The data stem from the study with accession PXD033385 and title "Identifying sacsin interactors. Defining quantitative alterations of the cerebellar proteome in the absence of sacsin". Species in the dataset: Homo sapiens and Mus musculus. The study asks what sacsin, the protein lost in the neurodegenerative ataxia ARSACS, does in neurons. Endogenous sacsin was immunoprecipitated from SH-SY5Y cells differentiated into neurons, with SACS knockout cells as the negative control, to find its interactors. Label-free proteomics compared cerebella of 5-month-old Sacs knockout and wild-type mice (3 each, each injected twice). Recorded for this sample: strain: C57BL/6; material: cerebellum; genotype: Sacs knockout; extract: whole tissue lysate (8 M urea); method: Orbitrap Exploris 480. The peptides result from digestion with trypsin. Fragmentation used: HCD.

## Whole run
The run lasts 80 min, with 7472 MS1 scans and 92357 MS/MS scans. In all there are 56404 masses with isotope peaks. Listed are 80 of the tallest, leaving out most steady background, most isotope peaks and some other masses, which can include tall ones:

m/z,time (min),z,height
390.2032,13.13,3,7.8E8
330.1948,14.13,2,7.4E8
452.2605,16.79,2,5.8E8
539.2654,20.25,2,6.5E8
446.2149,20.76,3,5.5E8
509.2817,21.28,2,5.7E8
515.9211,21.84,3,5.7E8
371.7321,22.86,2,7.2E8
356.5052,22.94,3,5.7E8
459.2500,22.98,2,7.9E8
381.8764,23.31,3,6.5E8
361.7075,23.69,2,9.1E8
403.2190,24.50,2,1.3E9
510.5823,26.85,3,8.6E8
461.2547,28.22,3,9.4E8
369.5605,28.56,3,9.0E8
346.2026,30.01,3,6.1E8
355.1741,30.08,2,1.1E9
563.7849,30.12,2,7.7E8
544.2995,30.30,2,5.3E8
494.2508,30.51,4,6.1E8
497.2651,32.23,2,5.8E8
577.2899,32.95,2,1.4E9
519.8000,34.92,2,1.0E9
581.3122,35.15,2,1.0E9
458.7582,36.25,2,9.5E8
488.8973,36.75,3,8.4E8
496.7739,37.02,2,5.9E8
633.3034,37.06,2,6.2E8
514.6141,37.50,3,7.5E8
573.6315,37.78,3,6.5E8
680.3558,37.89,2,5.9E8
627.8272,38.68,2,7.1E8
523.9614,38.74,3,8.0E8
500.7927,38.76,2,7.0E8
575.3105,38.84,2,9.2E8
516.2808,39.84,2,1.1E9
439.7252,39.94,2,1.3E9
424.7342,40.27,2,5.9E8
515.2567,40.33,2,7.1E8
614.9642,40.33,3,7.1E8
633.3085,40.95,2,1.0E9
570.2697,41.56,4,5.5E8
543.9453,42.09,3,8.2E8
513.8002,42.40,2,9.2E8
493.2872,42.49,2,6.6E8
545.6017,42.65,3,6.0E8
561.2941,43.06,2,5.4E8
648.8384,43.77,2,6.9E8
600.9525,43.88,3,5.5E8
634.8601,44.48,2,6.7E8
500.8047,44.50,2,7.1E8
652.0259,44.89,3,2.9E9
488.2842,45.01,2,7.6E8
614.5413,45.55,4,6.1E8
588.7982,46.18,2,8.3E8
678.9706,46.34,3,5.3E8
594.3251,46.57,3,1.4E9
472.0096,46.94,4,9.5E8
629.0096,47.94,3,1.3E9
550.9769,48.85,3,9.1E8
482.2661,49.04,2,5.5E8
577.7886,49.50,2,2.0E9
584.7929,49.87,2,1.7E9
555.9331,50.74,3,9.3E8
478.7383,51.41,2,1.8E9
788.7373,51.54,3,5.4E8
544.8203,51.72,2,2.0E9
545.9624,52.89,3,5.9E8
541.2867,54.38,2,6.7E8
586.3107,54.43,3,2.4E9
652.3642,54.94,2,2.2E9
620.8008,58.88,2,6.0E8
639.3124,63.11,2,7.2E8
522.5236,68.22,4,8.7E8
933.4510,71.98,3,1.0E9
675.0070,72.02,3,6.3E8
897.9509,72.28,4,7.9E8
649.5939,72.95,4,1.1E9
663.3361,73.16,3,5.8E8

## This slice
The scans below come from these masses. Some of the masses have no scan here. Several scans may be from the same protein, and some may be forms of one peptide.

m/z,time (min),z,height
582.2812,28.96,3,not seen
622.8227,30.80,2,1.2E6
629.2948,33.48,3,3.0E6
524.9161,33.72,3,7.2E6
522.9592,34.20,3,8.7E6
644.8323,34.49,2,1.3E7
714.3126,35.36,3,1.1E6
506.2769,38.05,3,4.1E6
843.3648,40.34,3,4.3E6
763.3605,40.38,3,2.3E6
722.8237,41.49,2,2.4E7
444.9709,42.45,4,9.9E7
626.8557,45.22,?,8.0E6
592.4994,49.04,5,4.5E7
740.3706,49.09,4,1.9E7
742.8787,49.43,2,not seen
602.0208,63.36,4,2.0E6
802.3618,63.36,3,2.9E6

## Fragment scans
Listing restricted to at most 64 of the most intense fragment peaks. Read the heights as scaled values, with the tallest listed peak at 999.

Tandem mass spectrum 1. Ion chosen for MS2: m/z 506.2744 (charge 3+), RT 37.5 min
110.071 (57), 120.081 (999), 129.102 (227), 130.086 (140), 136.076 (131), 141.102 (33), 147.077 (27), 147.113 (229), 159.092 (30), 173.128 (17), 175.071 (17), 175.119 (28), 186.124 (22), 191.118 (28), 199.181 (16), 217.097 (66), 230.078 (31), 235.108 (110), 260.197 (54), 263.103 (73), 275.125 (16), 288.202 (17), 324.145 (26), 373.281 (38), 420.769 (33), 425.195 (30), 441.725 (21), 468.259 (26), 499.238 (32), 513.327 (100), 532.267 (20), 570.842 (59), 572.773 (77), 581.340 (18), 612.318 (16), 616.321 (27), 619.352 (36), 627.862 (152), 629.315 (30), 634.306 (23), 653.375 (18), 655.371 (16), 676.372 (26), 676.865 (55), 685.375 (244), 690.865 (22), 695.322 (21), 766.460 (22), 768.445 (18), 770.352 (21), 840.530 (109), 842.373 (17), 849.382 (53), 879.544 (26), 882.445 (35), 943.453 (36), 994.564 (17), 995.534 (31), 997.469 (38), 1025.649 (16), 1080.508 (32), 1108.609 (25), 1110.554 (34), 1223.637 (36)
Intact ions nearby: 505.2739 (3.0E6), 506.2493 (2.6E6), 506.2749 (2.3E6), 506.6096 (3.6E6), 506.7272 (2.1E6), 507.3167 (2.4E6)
Best match: FDNDGKPRVDILK (prob. 99%)
Peak labels: {"y1": 147.11, "y2": 260.20, "y3": 373.28, "y7": 840.53, "y7++": 420.77, "y9": 1025.65, "y9++": 513.33, "y10++": 570.84, "y11++": 627.86, "y12++": 685.38, "b2": 263.10, "b10++": 572.77, "b11++": 629.32, "y1-H2O": 129.10, "y1-NH3": 130.09, "y11-NH3++": 619.35, "y12-H2O++": 676.37, "a2": 235.11, "internal-GK": 186.12, "internal-DN": 230.08, "internal-PRVD": 468.26, "internal-PRVDI": 581.34, "immonium F": 120.08}

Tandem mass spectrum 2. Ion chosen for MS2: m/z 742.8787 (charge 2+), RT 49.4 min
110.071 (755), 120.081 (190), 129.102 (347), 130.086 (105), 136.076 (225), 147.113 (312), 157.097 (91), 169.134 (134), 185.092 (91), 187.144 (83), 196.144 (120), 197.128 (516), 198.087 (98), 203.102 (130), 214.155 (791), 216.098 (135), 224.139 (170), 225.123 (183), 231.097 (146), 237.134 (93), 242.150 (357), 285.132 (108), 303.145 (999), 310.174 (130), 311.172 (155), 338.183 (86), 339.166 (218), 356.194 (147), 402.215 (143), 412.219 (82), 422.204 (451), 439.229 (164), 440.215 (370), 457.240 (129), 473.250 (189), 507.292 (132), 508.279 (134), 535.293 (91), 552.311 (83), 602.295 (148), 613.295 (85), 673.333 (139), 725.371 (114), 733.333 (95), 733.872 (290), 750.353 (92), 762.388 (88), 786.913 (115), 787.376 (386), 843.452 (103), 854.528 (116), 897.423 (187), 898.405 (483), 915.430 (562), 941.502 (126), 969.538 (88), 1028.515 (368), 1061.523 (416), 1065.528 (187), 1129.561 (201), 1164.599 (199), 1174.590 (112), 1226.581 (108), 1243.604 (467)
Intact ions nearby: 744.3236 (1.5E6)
Best match: QLNTIQNAEAVHF (prob. 99%)
Peak labels: {"y2": 303.15, "y3": 402.22, "y4": 473.25, "y5": 602.30, "y6": 673.33, "y7": 787.38, "y8": 915.43, "y9": 1028.52, "y10": 1129.56, "y11": 1243.60, "b2": 242.15, "b3": 356.19, "b4": 457.24, "y2-H2O": 285.13, "y8-H2O": 897.42, "y8-NH3": 898.41, "y11-NH3": 1226.58, "y11-H2O++": 613.30, "b2-H2O": 224.14, "b2-NH3": 225.12, "b3-H2O": 338.18, "b3-NH3": 339.17, "b4-H2O": 439.23, "b4-NH3": 440.22, "b5-H2O": 552.31, "b10-H2O": 1065.53, "b11-H2O": 1164.60, "a2": 214.16, "precursor-H2O++": 733.87, "internal-NT-H2O": 198.09, "internal-NT": 216.10, "internal-VH": 237.13, "immonium H": 110.07, "immonium F": 120.08}

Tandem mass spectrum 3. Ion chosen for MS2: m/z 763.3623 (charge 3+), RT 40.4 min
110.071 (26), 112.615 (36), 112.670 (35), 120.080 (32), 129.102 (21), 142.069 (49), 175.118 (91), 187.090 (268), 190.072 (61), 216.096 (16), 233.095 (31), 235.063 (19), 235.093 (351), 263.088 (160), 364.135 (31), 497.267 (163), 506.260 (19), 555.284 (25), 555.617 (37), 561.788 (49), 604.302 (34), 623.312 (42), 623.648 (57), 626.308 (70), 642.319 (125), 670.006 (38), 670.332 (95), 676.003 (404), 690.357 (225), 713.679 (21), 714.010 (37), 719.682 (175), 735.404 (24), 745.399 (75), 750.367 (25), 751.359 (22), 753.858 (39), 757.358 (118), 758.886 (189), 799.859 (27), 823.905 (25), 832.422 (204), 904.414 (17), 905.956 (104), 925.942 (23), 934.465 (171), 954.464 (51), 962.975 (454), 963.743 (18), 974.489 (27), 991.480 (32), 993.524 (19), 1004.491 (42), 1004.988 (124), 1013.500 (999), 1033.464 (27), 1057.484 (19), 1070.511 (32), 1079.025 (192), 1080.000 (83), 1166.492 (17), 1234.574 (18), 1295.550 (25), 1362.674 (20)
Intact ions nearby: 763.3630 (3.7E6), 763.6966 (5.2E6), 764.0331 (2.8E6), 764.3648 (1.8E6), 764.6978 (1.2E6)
Best match: MMTGGFFHKEEFRPSAPYR (prob. 99%)
Peak labels: {"y1": 175.12, "y6": 690.36, "y8": 993.52, "y8++": 497.27, "y9++": 561.79, "y10++": 626.31, "y12++": 758.89, "y13++": 832.42, "y14++": 905.96, "y15++": 934.47, "y16++": 962.98, "y16+++": 642.32, "y17++": 1013.50, "y17+++": 676.00, "y18++": 1079.03, "y18+++": 719.68, "b2": 263.09, "b3": 364.14, "b11": 1295.55, "b13++": 799.86, "b18++": 1057.48, "y10-NH3": 1234.57, "y11-NH3": 1362.67, "y12-NH3++": 750.37, "y13-NH3++": 823.91, "y16-NH3++": 954.46, "y17-H2O++": 1004.49, "y17-NH3++": 1004.99, "y18-NH3++": 1070.51, "a2": 235.09, "precursor-H2O+++": 757.36, "internal-TGG": 216.10, "internal-MT": 233.10, "immonium H": 110.07, "immonium F": 120.08}

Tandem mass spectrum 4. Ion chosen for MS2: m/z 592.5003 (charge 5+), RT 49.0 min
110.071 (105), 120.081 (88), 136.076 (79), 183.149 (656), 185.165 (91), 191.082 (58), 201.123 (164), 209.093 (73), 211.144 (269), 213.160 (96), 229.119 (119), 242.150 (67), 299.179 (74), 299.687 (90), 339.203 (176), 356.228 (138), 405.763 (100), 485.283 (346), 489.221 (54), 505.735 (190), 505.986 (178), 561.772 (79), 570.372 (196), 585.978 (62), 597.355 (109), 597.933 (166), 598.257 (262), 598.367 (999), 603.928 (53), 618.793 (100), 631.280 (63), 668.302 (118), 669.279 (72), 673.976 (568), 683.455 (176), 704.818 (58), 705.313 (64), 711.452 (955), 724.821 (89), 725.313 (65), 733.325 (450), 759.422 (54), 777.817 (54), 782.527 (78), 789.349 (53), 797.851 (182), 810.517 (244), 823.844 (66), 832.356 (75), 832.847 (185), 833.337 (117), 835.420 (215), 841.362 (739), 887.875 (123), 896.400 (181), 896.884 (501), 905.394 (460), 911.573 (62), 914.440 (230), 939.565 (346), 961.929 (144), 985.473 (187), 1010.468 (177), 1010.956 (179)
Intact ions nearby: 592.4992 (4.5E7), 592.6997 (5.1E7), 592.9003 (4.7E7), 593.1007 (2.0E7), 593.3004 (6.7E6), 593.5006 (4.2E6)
Best match: RTVAGIIVEPIQSEGGDNHASDDFFRK (prob. 99%)
Peak labels: {"y4": 597.36, "y4++": 299.18, "y7": 914.44, "y8": 985.47, "y9++": 561.77, "y10++": 618.79, "y12++": 704.82, "y13++": 733.33, "y13+++": 489.22, "y14++": 797.85, "y15++": 841.36, "y16++": 905.39, "y16+++": 603.93, "y17++": 961.93, "y18++": 1010.47, "y18+++": 673.98, "b5": 485.28, "b6": 598.37, "b6++": 299.69, "b7": 711.45, "b7++": 356.23, "b8": 810.52, "b8++": 405.76, "b9": 939.57, "y13-NH3++": 724.82, "y15-H2O++": 832.36, "y15-NH3++": 832.85, "y16-H2O++": 896.40, "y16-NH3++": 896.88, "a6": 570.37, "a7": 683.46, "a8": 782.53, "a9": 911.57, "internal-PI-CO": 183.15, "internal-IV-CO": 185.17, "internal-TV": 201.12, "internal-PI": 211.14, "internal-IV": 213.16, "internal-VE": 229.12, "internal-IQ": 242.15, "internal-PIQ": 339.20, "immonium H": 110.07, "immonium F": 120.08}

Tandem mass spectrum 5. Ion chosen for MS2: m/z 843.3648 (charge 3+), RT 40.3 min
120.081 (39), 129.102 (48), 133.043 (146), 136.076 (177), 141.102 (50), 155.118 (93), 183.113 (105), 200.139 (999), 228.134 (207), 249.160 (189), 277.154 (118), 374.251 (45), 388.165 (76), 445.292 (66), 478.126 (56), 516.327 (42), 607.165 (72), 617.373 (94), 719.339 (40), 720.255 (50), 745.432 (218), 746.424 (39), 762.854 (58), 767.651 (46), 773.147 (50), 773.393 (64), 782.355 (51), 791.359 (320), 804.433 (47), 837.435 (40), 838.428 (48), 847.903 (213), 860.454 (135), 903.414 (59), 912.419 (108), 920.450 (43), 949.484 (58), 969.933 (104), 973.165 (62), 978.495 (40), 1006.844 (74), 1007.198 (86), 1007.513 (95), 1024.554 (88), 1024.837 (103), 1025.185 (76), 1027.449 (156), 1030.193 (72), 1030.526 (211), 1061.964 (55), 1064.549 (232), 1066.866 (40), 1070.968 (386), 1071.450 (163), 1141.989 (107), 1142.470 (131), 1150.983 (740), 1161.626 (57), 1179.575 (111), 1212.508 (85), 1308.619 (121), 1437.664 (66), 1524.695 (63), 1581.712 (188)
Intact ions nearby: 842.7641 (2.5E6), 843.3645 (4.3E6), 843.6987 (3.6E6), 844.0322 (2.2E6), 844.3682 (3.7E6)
Best match: NIC[Carbamidomethyl]SDDELGSEEDGFDGATAAARK (prob. 99%)
Peak labels: {"y3": 374.25, "y4": 445.29, "y5": 516.33, "y6": 617.37, "y8": 745.43, "y9": 860.45, "y11": 1064.55, "y12": 1179.58, "y13": 1308.62, "y14": 1437.66, "y14++": 719.34, "y15": 1524.70, "y15++": 762.85, "y16": 1581.71, "y16++": 791.36, "y17++": 847.90, "y18++": 912.42, "y19++": 969.93, "y20++": 1027.45, "y21++": 1070.97, "y22++": 1150.98, "b2": 228.13, "b3": 388.17, "y1-H2O": 129.10, "y16-H2O++": 782.36, "y18-H2O++": 903.41, "y21-H2O++": 1061.96, "y22-NH3++": 1142.47, "a2": 200.14, "internal-C[Carbamidomethyl]SDD": 478.13, "immonium F": 120.08, "immonium C(cam)": 133.04}

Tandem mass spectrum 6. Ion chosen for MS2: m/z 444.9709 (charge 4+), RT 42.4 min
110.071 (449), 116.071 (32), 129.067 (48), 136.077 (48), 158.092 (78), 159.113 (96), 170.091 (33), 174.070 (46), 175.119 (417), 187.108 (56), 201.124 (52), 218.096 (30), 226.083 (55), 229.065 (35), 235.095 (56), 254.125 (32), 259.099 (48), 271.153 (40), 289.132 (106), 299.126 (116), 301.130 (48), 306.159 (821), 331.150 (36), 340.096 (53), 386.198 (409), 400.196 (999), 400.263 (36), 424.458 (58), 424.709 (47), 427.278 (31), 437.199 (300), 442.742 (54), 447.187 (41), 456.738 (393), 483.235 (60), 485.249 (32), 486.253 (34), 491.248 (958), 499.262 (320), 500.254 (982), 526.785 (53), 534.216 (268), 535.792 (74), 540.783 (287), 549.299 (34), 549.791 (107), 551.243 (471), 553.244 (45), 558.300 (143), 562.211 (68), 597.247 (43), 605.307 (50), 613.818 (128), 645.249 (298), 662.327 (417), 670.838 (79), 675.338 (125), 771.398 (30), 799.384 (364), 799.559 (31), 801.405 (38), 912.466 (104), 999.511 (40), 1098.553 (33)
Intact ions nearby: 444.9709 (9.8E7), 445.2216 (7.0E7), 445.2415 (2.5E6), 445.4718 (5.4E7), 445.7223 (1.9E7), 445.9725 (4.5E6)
Best match: NRLDYHISVQNMMR (prob. 99%)
Peak labels: {"y1": 175.12, "y2": 306.16, "y3": 437.20, "y4": 551.24, "b2": 271.15, "b4": 499.26, "b5": 662.33, "b6": 799.38, "b6++": 400.20, "b7": 912.47, "b7++": 456.74, "b8++": 500.25, "b9++": 549.79, "b10++": 613.82, "b11++": 670.84, "y1-NH3": 158.09, "y2-NH3": 289.13, "y4-NH3": 534.22, "b2-NH3": 254.13, "b9-H2O++": 540.78, "b10-NH3++": 605.31, "internal-SV-CO": 159.11, "internal-SV": 187.11, "internal-IS": 201.12, "internal-YH": 301.13, "immonium H": 110.07, "immonium Y": 136.08}

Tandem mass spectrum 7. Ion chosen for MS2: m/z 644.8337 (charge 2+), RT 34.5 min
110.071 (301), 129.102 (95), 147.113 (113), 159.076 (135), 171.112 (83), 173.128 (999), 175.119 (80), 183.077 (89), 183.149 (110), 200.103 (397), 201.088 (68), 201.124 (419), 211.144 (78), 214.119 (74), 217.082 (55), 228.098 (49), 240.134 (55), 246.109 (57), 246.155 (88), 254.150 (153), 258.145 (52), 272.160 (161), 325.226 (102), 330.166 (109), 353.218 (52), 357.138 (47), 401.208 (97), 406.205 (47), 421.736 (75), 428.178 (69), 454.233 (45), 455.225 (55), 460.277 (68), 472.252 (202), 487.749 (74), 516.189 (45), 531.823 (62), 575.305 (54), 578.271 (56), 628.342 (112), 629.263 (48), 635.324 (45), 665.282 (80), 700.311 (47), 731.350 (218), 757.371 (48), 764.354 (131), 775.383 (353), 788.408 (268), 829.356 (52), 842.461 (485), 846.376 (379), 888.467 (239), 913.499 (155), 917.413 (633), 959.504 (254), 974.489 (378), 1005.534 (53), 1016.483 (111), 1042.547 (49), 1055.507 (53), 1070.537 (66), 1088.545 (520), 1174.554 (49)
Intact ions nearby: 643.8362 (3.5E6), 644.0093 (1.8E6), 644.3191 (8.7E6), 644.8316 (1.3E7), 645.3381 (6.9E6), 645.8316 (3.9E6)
Best match: TVEAIEADEAIK (prob. 99%)
Peak labels: {"y1": 147.11, "y4": 460.28, "y5": 575.31, "y7": 775.38, "y8": 888.47, "y9": 959.50, "y10": 1088.55, "b2": 201.12, "b3": 330.17, "y1-H2O": 129.10, "y7-H2O": 757.37, "y10-H2O": 1070.54, "a2": 173.13}

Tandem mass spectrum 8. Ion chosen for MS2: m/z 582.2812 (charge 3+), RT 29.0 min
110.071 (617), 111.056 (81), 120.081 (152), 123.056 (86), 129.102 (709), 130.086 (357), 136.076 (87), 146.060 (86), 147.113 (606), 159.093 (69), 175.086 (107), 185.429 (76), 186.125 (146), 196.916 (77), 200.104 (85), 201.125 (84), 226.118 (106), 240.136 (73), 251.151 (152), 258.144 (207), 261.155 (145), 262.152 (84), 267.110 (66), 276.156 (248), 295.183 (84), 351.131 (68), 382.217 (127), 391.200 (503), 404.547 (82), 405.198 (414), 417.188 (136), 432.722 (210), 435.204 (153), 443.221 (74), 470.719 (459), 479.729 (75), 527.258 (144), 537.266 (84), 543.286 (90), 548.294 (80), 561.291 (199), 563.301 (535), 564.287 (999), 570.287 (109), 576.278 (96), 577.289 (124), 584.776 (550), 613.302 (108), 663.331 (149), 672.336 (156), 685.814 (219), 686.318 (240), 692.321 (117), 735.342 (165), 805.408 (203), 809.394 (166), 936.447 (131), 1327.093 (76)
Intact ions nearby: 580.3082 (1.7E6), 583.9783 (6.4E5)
Best match: RKEEEHMIDW[Oxidation]VEK (prob. 90%)
Peak labels: {"y1": 147.11, "y2": 276.16, "y4": 577.29, "y5": 692.32, "y6": 805.41, "y7": 936.45, "y8++": 537.27, "b4": 543.29, "b5": 672.34, "b6": 809.39, "b6++": 405.20, "b7++": 470.72, "b8++": 527.26, "b9++": 584.78, "b10++": 685.81, "b11++": 735.34, "y1-H2O": 129.10, "y1-NH3": 130.09, "y2-H2O": 258.14, "precursor-H2O+++": 576.28, "internal-EH": 267.11, "immonium H": 110.07, "immonium W": 159.09, "b10++ iso1": 686.32}

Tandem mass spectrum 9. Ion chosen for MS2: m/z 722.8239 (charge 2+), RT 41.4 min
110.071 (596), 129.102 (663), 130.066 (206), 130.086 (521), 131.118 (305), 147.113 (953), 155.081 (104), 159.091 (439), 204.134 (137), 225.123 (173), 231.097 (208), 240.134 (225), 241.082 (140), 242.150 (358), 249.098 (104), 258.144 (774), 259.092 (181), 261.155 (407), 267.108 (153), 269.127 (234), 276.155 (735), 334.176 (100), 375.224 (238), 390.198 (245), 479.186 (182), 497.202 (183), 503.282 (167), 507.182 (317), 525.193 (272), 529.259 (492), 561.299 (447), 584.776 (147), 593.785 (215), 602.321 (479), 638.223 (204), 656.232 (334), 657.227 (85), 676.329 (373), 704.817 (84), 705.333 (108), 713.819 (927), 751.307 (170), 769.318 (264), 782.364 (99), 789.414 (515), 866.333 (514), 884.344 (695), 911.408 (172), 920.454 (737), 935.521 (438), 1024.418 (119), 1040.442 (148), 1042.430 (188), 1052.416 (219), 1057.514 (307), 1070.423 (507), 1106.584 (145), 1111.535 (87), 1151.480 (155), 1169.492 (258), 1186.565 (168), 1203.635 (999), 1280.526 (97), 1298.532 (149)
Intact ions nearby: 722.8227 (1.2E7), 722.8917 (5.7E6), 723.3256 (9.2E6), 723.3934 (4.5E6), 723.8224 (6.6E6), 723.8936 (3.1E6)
Best match: EEEHMIDWVEK (prob. 99%)
Peak labels: {"y1": 147.11, "y2": 276.16, "y3": 375.22, "y4": 561.30, "y5": 676.33, "y6": 789.41, "y7": 920.45, "y8": 1057.51, "y8++": 529.26, "y9": 1186.57, "y9++": 593.79, "b2": 259.09, "b4": 525.19, "b5": 656.23, "b6": 769.32, "b7": 884.34, "b8": 1070.42, "b9": 1169.49, "b10": 1298.53, "y1-H2O": 129.10, "y1-NH3": 130.09, "y2-H2O": 258.14, "y9-H2O++": 584.78, "b2-H2O": 241.08, "b4-H2O": 507.18, "b5-H2O": 638.22, "b6-H2O": 751.31, "b7-H2O": 866.33, "b8-H2O": 1052.42, "b9-H2O": 1151.48, "b10-H2O": 1280.53, "a2": 231.10, "a4": 497.20, "a8": 1042.43, "precursor-H2O++": 713.82, "internal-EH-H2O": 249.10, "internal-EH": 267.11, "immonium H": 110.07, "immonium W": 159.09}

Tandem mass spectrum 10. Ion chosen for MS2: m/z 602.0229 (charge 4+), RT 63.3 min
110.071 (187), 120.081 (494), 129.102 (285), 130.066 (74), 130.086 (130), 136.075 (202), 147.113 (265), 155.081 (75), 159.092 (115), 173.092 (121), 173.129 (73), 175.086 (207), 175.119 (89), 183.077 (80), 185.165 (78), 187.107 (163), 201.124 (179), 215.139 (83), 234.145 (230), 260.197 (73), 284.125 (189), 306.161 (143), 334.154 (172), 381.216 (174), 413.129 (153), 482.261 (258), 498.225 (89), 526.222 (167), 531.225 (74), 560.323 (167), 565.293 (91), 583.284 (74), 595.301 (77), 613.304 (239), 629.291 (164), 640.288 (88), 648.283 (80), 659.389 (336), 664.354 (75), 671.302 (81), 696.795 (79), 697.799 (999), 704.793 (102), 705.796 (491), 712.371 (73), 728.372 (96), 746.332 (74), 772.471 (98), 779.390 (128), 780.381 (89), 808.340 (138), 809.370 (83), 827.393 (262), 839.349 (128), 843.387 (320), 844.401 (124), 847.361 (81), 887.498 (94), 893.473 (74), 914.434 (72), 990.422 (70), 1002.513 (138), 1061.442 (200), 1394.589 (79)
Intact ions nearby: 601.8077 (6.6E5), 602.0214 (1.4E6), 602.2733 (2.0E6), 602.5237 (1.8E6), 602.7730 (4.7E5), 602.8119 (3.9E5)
Best match: FWAHEHWGLDDPADVM[Oxidation]TFSK (prob. 99%)
Peak labels: {"y1": 147.11, "y2": 234.15, "y3": 381.22, "y4": 482.26, "y5": 629.29, "y6": 728.37, "y7": 843.39, "y8": 914.43, "b2": 334.15, "b5": 671.30, "b6": 808.34, "b8++": 526.22, "b10++": 640.29, "b11": 1394.59, "b11++": 697.80, "b12++": 746.33, "b14++": 839.35, "y1-H2O": 129.10, "y1-NH3": 130.09, "y7-CH4SO": 779.39, "a2": 306.16, "internal-DPA": 284.13, "immonium H": 110.07, "immonium F": 120.08, "immonium W": 159.09}

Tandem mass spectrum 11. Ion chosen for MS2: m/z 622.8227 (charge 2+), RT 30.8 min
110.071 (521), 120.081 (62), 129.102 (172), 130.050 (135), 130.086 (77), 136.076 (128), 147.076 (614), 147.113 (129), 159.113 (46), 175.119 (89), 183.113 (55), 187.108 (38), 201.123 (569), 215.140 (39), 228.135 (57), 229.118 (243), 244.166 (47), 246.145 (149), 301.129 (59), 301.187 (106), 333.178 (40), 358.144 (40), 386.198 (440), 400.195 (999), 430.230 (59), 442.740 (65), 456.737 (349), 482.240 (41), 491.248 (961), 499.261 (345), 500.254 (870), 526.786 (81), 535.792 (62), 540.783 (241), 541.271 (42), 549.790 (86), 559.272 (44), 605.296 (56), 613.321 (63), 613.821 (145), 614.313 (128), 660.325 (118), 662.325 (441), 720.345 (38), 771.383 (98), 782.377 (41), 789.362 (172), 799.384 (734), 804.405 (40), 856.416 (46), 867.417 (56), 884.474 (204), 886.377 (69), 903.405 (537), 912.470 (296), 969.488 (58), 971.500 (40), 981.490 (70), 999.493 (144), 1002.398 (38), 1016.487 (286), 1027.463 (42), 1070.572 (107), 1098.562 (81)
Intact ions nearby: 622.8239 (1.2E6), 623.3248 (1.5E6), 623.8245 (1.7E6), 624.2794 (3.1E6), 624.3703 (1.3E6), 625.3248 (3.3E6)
Relative to scan 6, this peptide measures about 532.22 Da lighter. Recurring here: that scan's b4, b5, b6, b6++, b7, b7++, b8++ and b9++.
Best match: NRLDYHISVQ (prob. 98%)
Peak labels: {"y1": 147.08, "y2": 246.15, "y3": 333.18, "b4": 499.26, "b5": 662.33, "b6": 799.38, "b6++": 400.20, "b7": 912.47, "b7++": 456.74, "b8": 999.49, "b8++": 500.25, "b9": 1098.56, "b9++": 549.79, "y1-NH3": 130.05, "y2-H2O": 228.14, "y2-NH3": 229.12, "b4-NH3": 482.24, "b8-H2O": 981.49, "b8-H2O++": 491.25, "b9-H2O++": 540.78, "b9-NH3++": 541.27, "a7": 884.47, "a8": 971.50, "a9": 1070.57, "precursor-H2O++": 613.82, "precursor-NH3++": 614.31, "internal-SV-CO": 159.11, "internal-IS-H2O": 183.11, "internal-SV": 187.11, "internal-IS": 201.12, "internal-YH": 301.13, "immonium H": 110.07, "immonium Y": 136.08}

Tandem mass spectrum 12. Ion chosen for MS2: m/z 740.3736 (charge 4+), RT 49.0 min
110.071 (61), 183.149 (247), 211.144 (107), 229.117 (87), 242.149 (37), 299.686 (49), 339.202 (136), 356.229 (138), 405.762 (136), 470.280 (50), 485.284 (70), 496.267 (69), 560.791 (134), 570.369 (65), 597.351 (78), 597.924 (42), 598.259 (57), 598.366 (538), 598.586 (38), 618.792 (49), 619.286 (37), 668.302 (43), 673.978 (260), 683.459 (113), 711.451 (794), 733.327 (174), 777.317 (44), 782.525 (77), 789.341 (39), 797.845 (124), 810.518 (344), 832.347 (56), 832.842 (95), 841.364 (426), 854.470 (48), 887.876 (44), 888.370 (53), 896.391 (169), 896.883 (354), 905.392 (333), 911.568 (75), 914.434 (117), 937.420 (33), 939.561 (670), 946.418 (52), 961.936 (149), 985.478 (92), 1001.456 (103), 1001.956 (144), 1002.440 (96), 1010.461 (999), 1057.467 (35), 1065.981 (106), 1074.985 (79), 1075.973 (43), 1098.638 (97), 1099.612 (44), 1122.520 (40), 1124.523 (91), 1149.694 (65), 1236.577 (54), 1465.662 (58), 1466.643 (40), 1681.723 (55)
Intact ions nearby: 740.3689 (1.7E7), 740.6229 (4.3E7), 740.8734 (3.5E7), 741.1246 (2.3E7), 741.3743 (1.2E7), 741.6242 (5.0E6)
Same neutral mass as scan 4, in a different charge state and at about the same time. Recurring here: that scan's y10++, y13++, y14++, y15++, y16++, y17++, y18++ and y18+++.
Best match: RTVAGIIVEPIQSEGGDNHASDDFFRK (prob. 99%)
Peak labels: {"y4": 597.35, "y7": 914.43, "y8": 985.48, "y9": 1122.52, "y10": 1236.58, "y10++": 618.79, "y13": 1465.66, "y13++": 733.33, "y14++": 797.85, "y15": 1681.72, "y15++": 841.36, "y16++": 905.39, "y17++": 961.94, "y18++": 1010.46, "y18+++": 673.98, "y19++": 1074.99, "y20++": 1124.52, "b5": 485.28, "b6": 598.37, "b6++": 299.69, "b7": 711.45, "b7++": 356.23, "b8": 810.52, "b8++": 405.76, "b9": 939.56, "b9++": 470.28, "b11": 1149.69, "y14-NH3++": 789.34, "y15-NH3++": 832.84, "y16-H2O++": 896.39, "y16-NH3++": 896.88, "y18-H2O++": 1001.46, "y18-NH3++": 1001.96, "y19-H2O++": 1065.98, "a6": 570.37, "a7": 683.46, "a8": 782.53, "a9": 911.57, "internal-PI-CO": 183.15, "internal-PI": 211.14, "internal-VE": 229.12, "internal-IQ": 242.15, "internal-PIQ": 339.20, "immonium H": 110.07}

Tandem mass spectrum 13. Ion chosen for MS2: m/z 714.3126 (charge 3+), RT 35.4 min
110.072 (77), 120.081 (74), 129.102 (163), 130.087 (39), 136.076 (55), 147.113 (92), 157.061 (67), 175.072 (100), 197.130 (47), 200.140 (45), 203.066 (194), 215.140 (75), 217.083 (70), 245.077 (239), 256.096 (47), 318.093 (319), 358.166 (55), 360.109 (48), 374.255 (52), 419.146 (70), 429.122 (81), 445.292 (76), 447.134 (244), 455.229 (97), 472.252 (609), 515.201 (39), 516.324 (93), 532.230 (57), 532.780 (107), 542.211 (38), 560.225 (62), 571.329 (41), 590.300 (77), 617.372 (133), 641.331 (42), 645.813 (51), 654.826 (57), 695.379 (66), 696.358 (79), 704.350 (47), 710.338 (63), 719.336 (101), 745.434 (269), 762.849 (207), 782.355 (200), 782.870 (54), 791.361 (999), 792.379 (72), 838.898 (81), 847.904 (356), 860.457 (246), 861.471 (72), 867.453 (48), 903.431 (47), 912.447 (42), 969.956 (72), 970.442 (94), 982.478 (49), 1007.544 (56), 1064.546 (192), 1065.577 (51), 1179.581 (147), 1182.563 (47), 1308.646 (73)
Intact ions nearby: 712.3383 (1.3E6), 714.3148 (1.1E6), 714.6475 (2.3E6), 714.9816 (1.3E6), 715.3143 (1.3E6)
Against scan 5, this peptide measures about 387.16 Da lighter. Recurring here: scan 5's y8, y9, y11, y12, y14++, y15++, y16++ and y17++.
Best match: SDDELGSEEDGFDGATAAARK (prob. 99%)
Peak labels: {"y1": 147.11, "y3": 374.26, "y4": 445.29, "y5": 516.32, "y6": 617.37, "y8": 745.43, "y9": 860.46, "y10": 1007.54, "y11": 1064.55, "y11++": 532.78, "y12": 1179.58, "y12++": 590.30, "y14++": 719.34, "y15++": 762.85, "y16++": 791.36, "y17++": 847.90, "y19++": 969.96, "b2": 203.07, "b3": 318.09, "b4": 447.13, "b5": 560.23, "y1-H2O": 129.10, "y1-NH3": 130.09, "y13-H2O++": 645.81, "y14-H2O++": 710.34, "y16-H2O++": 782.36, "y17-H2O++": 838.90, "y18-H2O++": 903.43, "b4-H2O": 429.12, "b5-H2O": 542.21, "a2": 175.07, "internal-SE": 217.08, "internal-DE": 245.08, "immonium F": 120.08}

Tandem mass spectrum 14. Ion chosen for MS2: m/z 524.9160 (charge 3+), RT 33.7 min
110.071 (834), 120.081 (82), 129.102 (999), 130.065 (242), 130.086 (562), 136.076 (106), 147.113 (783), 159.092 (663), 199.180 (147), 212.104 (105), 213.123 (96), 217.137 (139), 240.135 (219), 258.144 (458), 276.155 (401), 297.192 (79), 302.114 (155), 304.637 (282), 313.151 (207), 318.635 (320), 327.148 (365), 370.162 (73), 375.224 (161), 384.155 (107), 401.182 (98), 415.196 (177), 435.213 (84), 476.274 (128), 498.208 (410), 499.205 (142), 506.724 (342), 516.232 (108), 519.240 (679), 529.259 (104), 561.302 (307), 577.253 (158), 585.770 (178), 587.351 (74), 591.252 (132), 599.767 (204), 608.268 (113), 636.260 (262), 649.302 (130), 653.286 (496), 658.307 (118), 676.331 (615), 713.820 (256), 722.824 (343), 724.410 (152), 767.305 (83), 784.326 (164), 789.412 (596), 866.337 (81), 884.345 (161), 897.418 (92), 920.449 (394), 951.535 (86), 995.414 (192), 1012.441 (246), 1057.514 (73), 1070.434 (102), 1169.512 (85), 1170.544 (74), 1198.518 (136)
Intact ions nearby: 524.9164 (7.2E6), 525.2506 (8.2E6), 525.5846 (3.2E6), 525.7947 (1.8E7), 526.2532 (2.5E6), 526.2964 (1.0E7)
Compared with scan 9, the neutral mass is about 128.09 Da heavier. The peaks in common include that scan's y2, y3, y4, y5, y6, y7, y8 and y8++. Shifted by that mass: scan 9's b4 to 653.29 (b5 here), b5 to 784.33 (b6 here), b6 to 897.42 (b7 here), b7 to 1012.44 (b8 here), b8 to 1198.52 (b9 here).
Best match: KEEEHMIDWVEK (prob. 99%)
Peak labels: {"y1": 147.11, "y2": 276.16, "y3": 375.22, "y4": 561.30, "y5": 676.33, "y6": 789.41, "y7": 920.45, "y8": 1057.51, "y8++": 529.26, "y10++": 658.31, "y11++": 722.82, "b2": 258.14, "b4": 516.23, "b5": 653.29, "b5++": 327.15, "b6": 784.33, "b7": 897.42, "b8": 1012.44, "b8++": 506.72, "b9": 1198.52, "b9++": 599.77, "b10++": 649.30, "b11++": 713.82, "y1-H2O": 129.10, "y1-NH3": 130.09, "b2-H2O": 240.14, "b3-NH3": 370.16, "b4-NH3": 499.21, "b5-NH3": 636.26, "b5-NH3++": 318.64, "b6-NH3": 767.31, "b6-NH3++": 384.16, "b8-NH3": 995.41, "b8-NH3++": 498.21, "b9-NH3++": 591.25, "precursor-NH3+++": 519.24, "internal-DW": 302.11, "internal-DWV": 401.18, "internal-IDW": 415.20, "immonium H": 110.07, "immonium W": 159.09}

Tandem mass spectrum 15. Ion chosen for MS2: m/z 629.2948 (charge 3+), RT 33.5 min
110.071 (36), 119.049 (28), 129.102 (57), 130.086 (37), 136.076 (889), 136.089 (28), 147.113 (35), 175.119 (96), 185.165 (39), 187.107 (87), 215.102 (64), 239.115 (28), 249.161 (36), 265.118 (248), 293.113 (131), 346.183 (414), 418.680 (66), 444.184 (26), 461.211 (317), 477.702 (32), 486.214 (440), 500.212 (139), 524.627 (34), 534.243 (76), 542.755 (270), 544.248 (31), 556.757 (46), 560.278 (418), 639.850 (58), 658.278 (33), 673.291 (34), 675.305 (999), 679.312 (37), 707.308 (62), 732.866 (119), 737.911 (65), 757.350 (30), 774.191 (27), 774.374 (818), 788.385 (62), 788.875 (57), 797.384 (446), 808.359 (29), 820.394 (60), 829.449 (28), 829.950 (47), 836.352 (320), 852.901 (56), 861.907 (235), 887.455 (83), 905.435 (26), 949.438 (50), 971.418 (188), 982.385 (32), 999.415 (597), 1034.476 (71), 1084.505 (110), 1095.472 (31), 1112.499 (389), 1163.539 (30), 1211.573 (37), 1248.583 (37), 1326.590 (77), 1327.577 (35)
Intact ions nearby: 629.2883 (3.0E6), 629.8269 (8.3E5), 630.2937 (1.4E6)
Best match: YEESRGNYLVDVDGNR (prob. 99%)
Peak labels: {"y1": 175.12, "y3": 346.18, "y4": 461.21, "y5": 560.28, "y6": 675.31, "y7": 774.37, "y8": 887.46, "y13++": 732.87, "y14++": 797.38, "y15++": 861.91, "b2": 293.11, "b7": 836.35, "b7++": 418.68, "b8": 999.42, "b8++": 500.21, "b9": 1112.50, "b9++": 556.76, "b10": 1211.57, "b11": 1326.59, "y4-NH3": 444.18, "y6-NH3": 658.28, "y7-NH3": 757.35, "y14-H2O++": 788.39, "y14-NH3++": 788.88, "y15-H2O++": 852.90, "b8-NH3": 982.39, "b9-NH3": 1095.47, "a2": 265.12, "a7": 808.36, "a8": 971.42, "a9": 1084.51, "internal-VD-CO": 187.11, "internal-VD": 215.10, "immonium Y": 136.08}

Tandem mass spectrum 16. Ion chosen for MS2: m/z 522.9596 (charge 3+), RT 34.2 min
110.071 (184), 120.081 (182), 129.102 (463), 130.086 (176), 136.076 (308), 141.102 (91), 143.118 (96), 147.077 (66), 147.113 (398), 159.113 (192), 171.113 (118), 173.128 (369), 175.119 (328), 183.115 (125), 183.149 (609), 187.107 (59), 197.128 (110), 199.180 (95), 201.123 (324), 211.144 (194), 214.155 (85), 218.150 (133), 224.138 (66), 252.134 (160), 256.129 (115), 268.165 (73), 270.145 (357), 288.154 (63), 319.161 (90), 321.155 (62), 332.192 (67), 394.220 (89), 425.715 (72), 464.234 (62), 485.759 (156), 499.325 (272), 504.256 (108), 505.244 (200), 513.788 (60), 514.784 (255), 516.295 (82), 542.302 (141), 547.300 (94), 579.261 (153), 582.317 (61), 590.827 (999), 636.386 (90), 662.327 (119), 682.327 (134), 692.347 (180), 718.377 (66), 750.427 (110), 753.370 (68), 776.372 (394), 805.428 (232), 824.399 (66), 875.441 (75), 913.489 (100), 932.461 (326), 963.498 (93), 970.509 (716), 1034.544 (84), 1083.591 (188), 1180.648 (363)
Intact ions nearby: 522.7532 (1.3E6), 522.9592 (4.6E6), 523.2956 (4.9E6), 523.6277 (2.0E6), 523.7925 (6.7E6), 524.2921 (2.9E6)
Best match: ISSVPIGYNHPALAK (prob. 99%)
Peak labels: {"y1": 147.11, "y2": 218.15, "y5": 499.33, "y6": 636.39, "y7": 750.43, "y8": 913.49, "y9": 970.51, "y9++": 485.76, "y10": 1083.59, "y10++": 542.30, "y11": 1180.65, "y11++": 590.83, "b2": 201.12, "b3": 288.15, "y1-H2O": 129.10, "y1-NH3": 130.09, "y11-NH3++": 582.32, "b2-H2O": 183.12, "b3-H2O": 270.15, "a2": 173.13, "internal-IG-CO": 143.12, "internal-SV-CO": 159.11, "internal-IG": 171.11, "internal-PI-CO": 183.15, "internal-SV": 187.11, "internal-VP": 197.13, "internal-PI": 211.14, "internal-PIG": 268.17, "internal-PIGYNH": 682.33, "immonium H": 110.07, "immonium Y": 136.08}

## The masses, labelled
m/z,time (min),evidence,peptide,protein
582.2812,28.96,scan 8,RKEEEHMIDW[Oxidation]VEK,Atp5pb
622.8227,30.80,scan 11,NRLDYHISVQ,Atp5pb
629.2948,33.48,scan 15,YEESRGNYLVDVDGNR,Abat
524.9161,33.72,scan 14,KEEEHMIDWVEK,Atp5pb
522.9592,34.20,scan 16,ISSVPIGYNHPALAK,Abat
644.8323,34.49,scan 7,TVEAIEADEAIK,Ppp3ca
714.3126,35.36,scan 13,SDDELGSEEDGFDGATAAARK,Ppp3ca (or a close relative)
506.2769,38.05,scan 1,FDNDGKPRVDILK,Ppp3ca
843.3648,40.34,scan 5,NIC[Carbamidomethyl]SDDELGSEEDGFDGATAAARK,Ppp3ca
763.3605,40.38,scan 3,MMTGGFFHKEEFRPSAPYR,Abat
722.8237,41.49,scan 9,EEEHMIDWVEK,Atp5pb
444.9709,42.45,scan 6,NRLDYHISVQNMMR,Atp5pb
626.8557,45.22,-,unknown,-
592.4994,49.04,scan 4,RTVAGIIVEPIQSEGGDNHASDDFFRK,Abat
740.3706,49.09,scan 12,RTVAGIIVEPIQSEGGDNHASDDFFRK,Abat
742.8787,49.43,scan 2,QLNTIQNAEAVHF,Abat
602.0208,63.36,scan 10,FWAHEHWGLDDPADVM[Oxidation]TFSK,Abat
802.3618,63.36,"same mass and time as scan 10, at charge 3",FWAHEHWGLDDPADVM[Oxidation]TFSK,Abat

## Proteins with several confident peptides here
- Scans 1, 5, 7 and 13: 4 peptides of Protein phosphatase 3 catalytic subunit alpha (Ppp3ca, P63328). These scans cover residues 35-47, 370-393 and 448-459 of its 521 residues. 1 of the peptides could also come from a close relative.
- Scans 2, 3, 4, 10, 12, 15 and 16: 6 peptides of 4-aminobutyrate aminotransferase, mitochondrial (Abat, P61922). These scans cover residues 61-73, 77-92, 100-114, 285-311, 338-357 and 359-377 of its 500 residues.
- Scans 6, 8, 9, 11 and 14: 5 peptides of ATP synthase peripheral stalk subunit b, mitochondrial (Atp5pb, Q9CQQ7). These scans cover residues 195-221 of its 256 residues.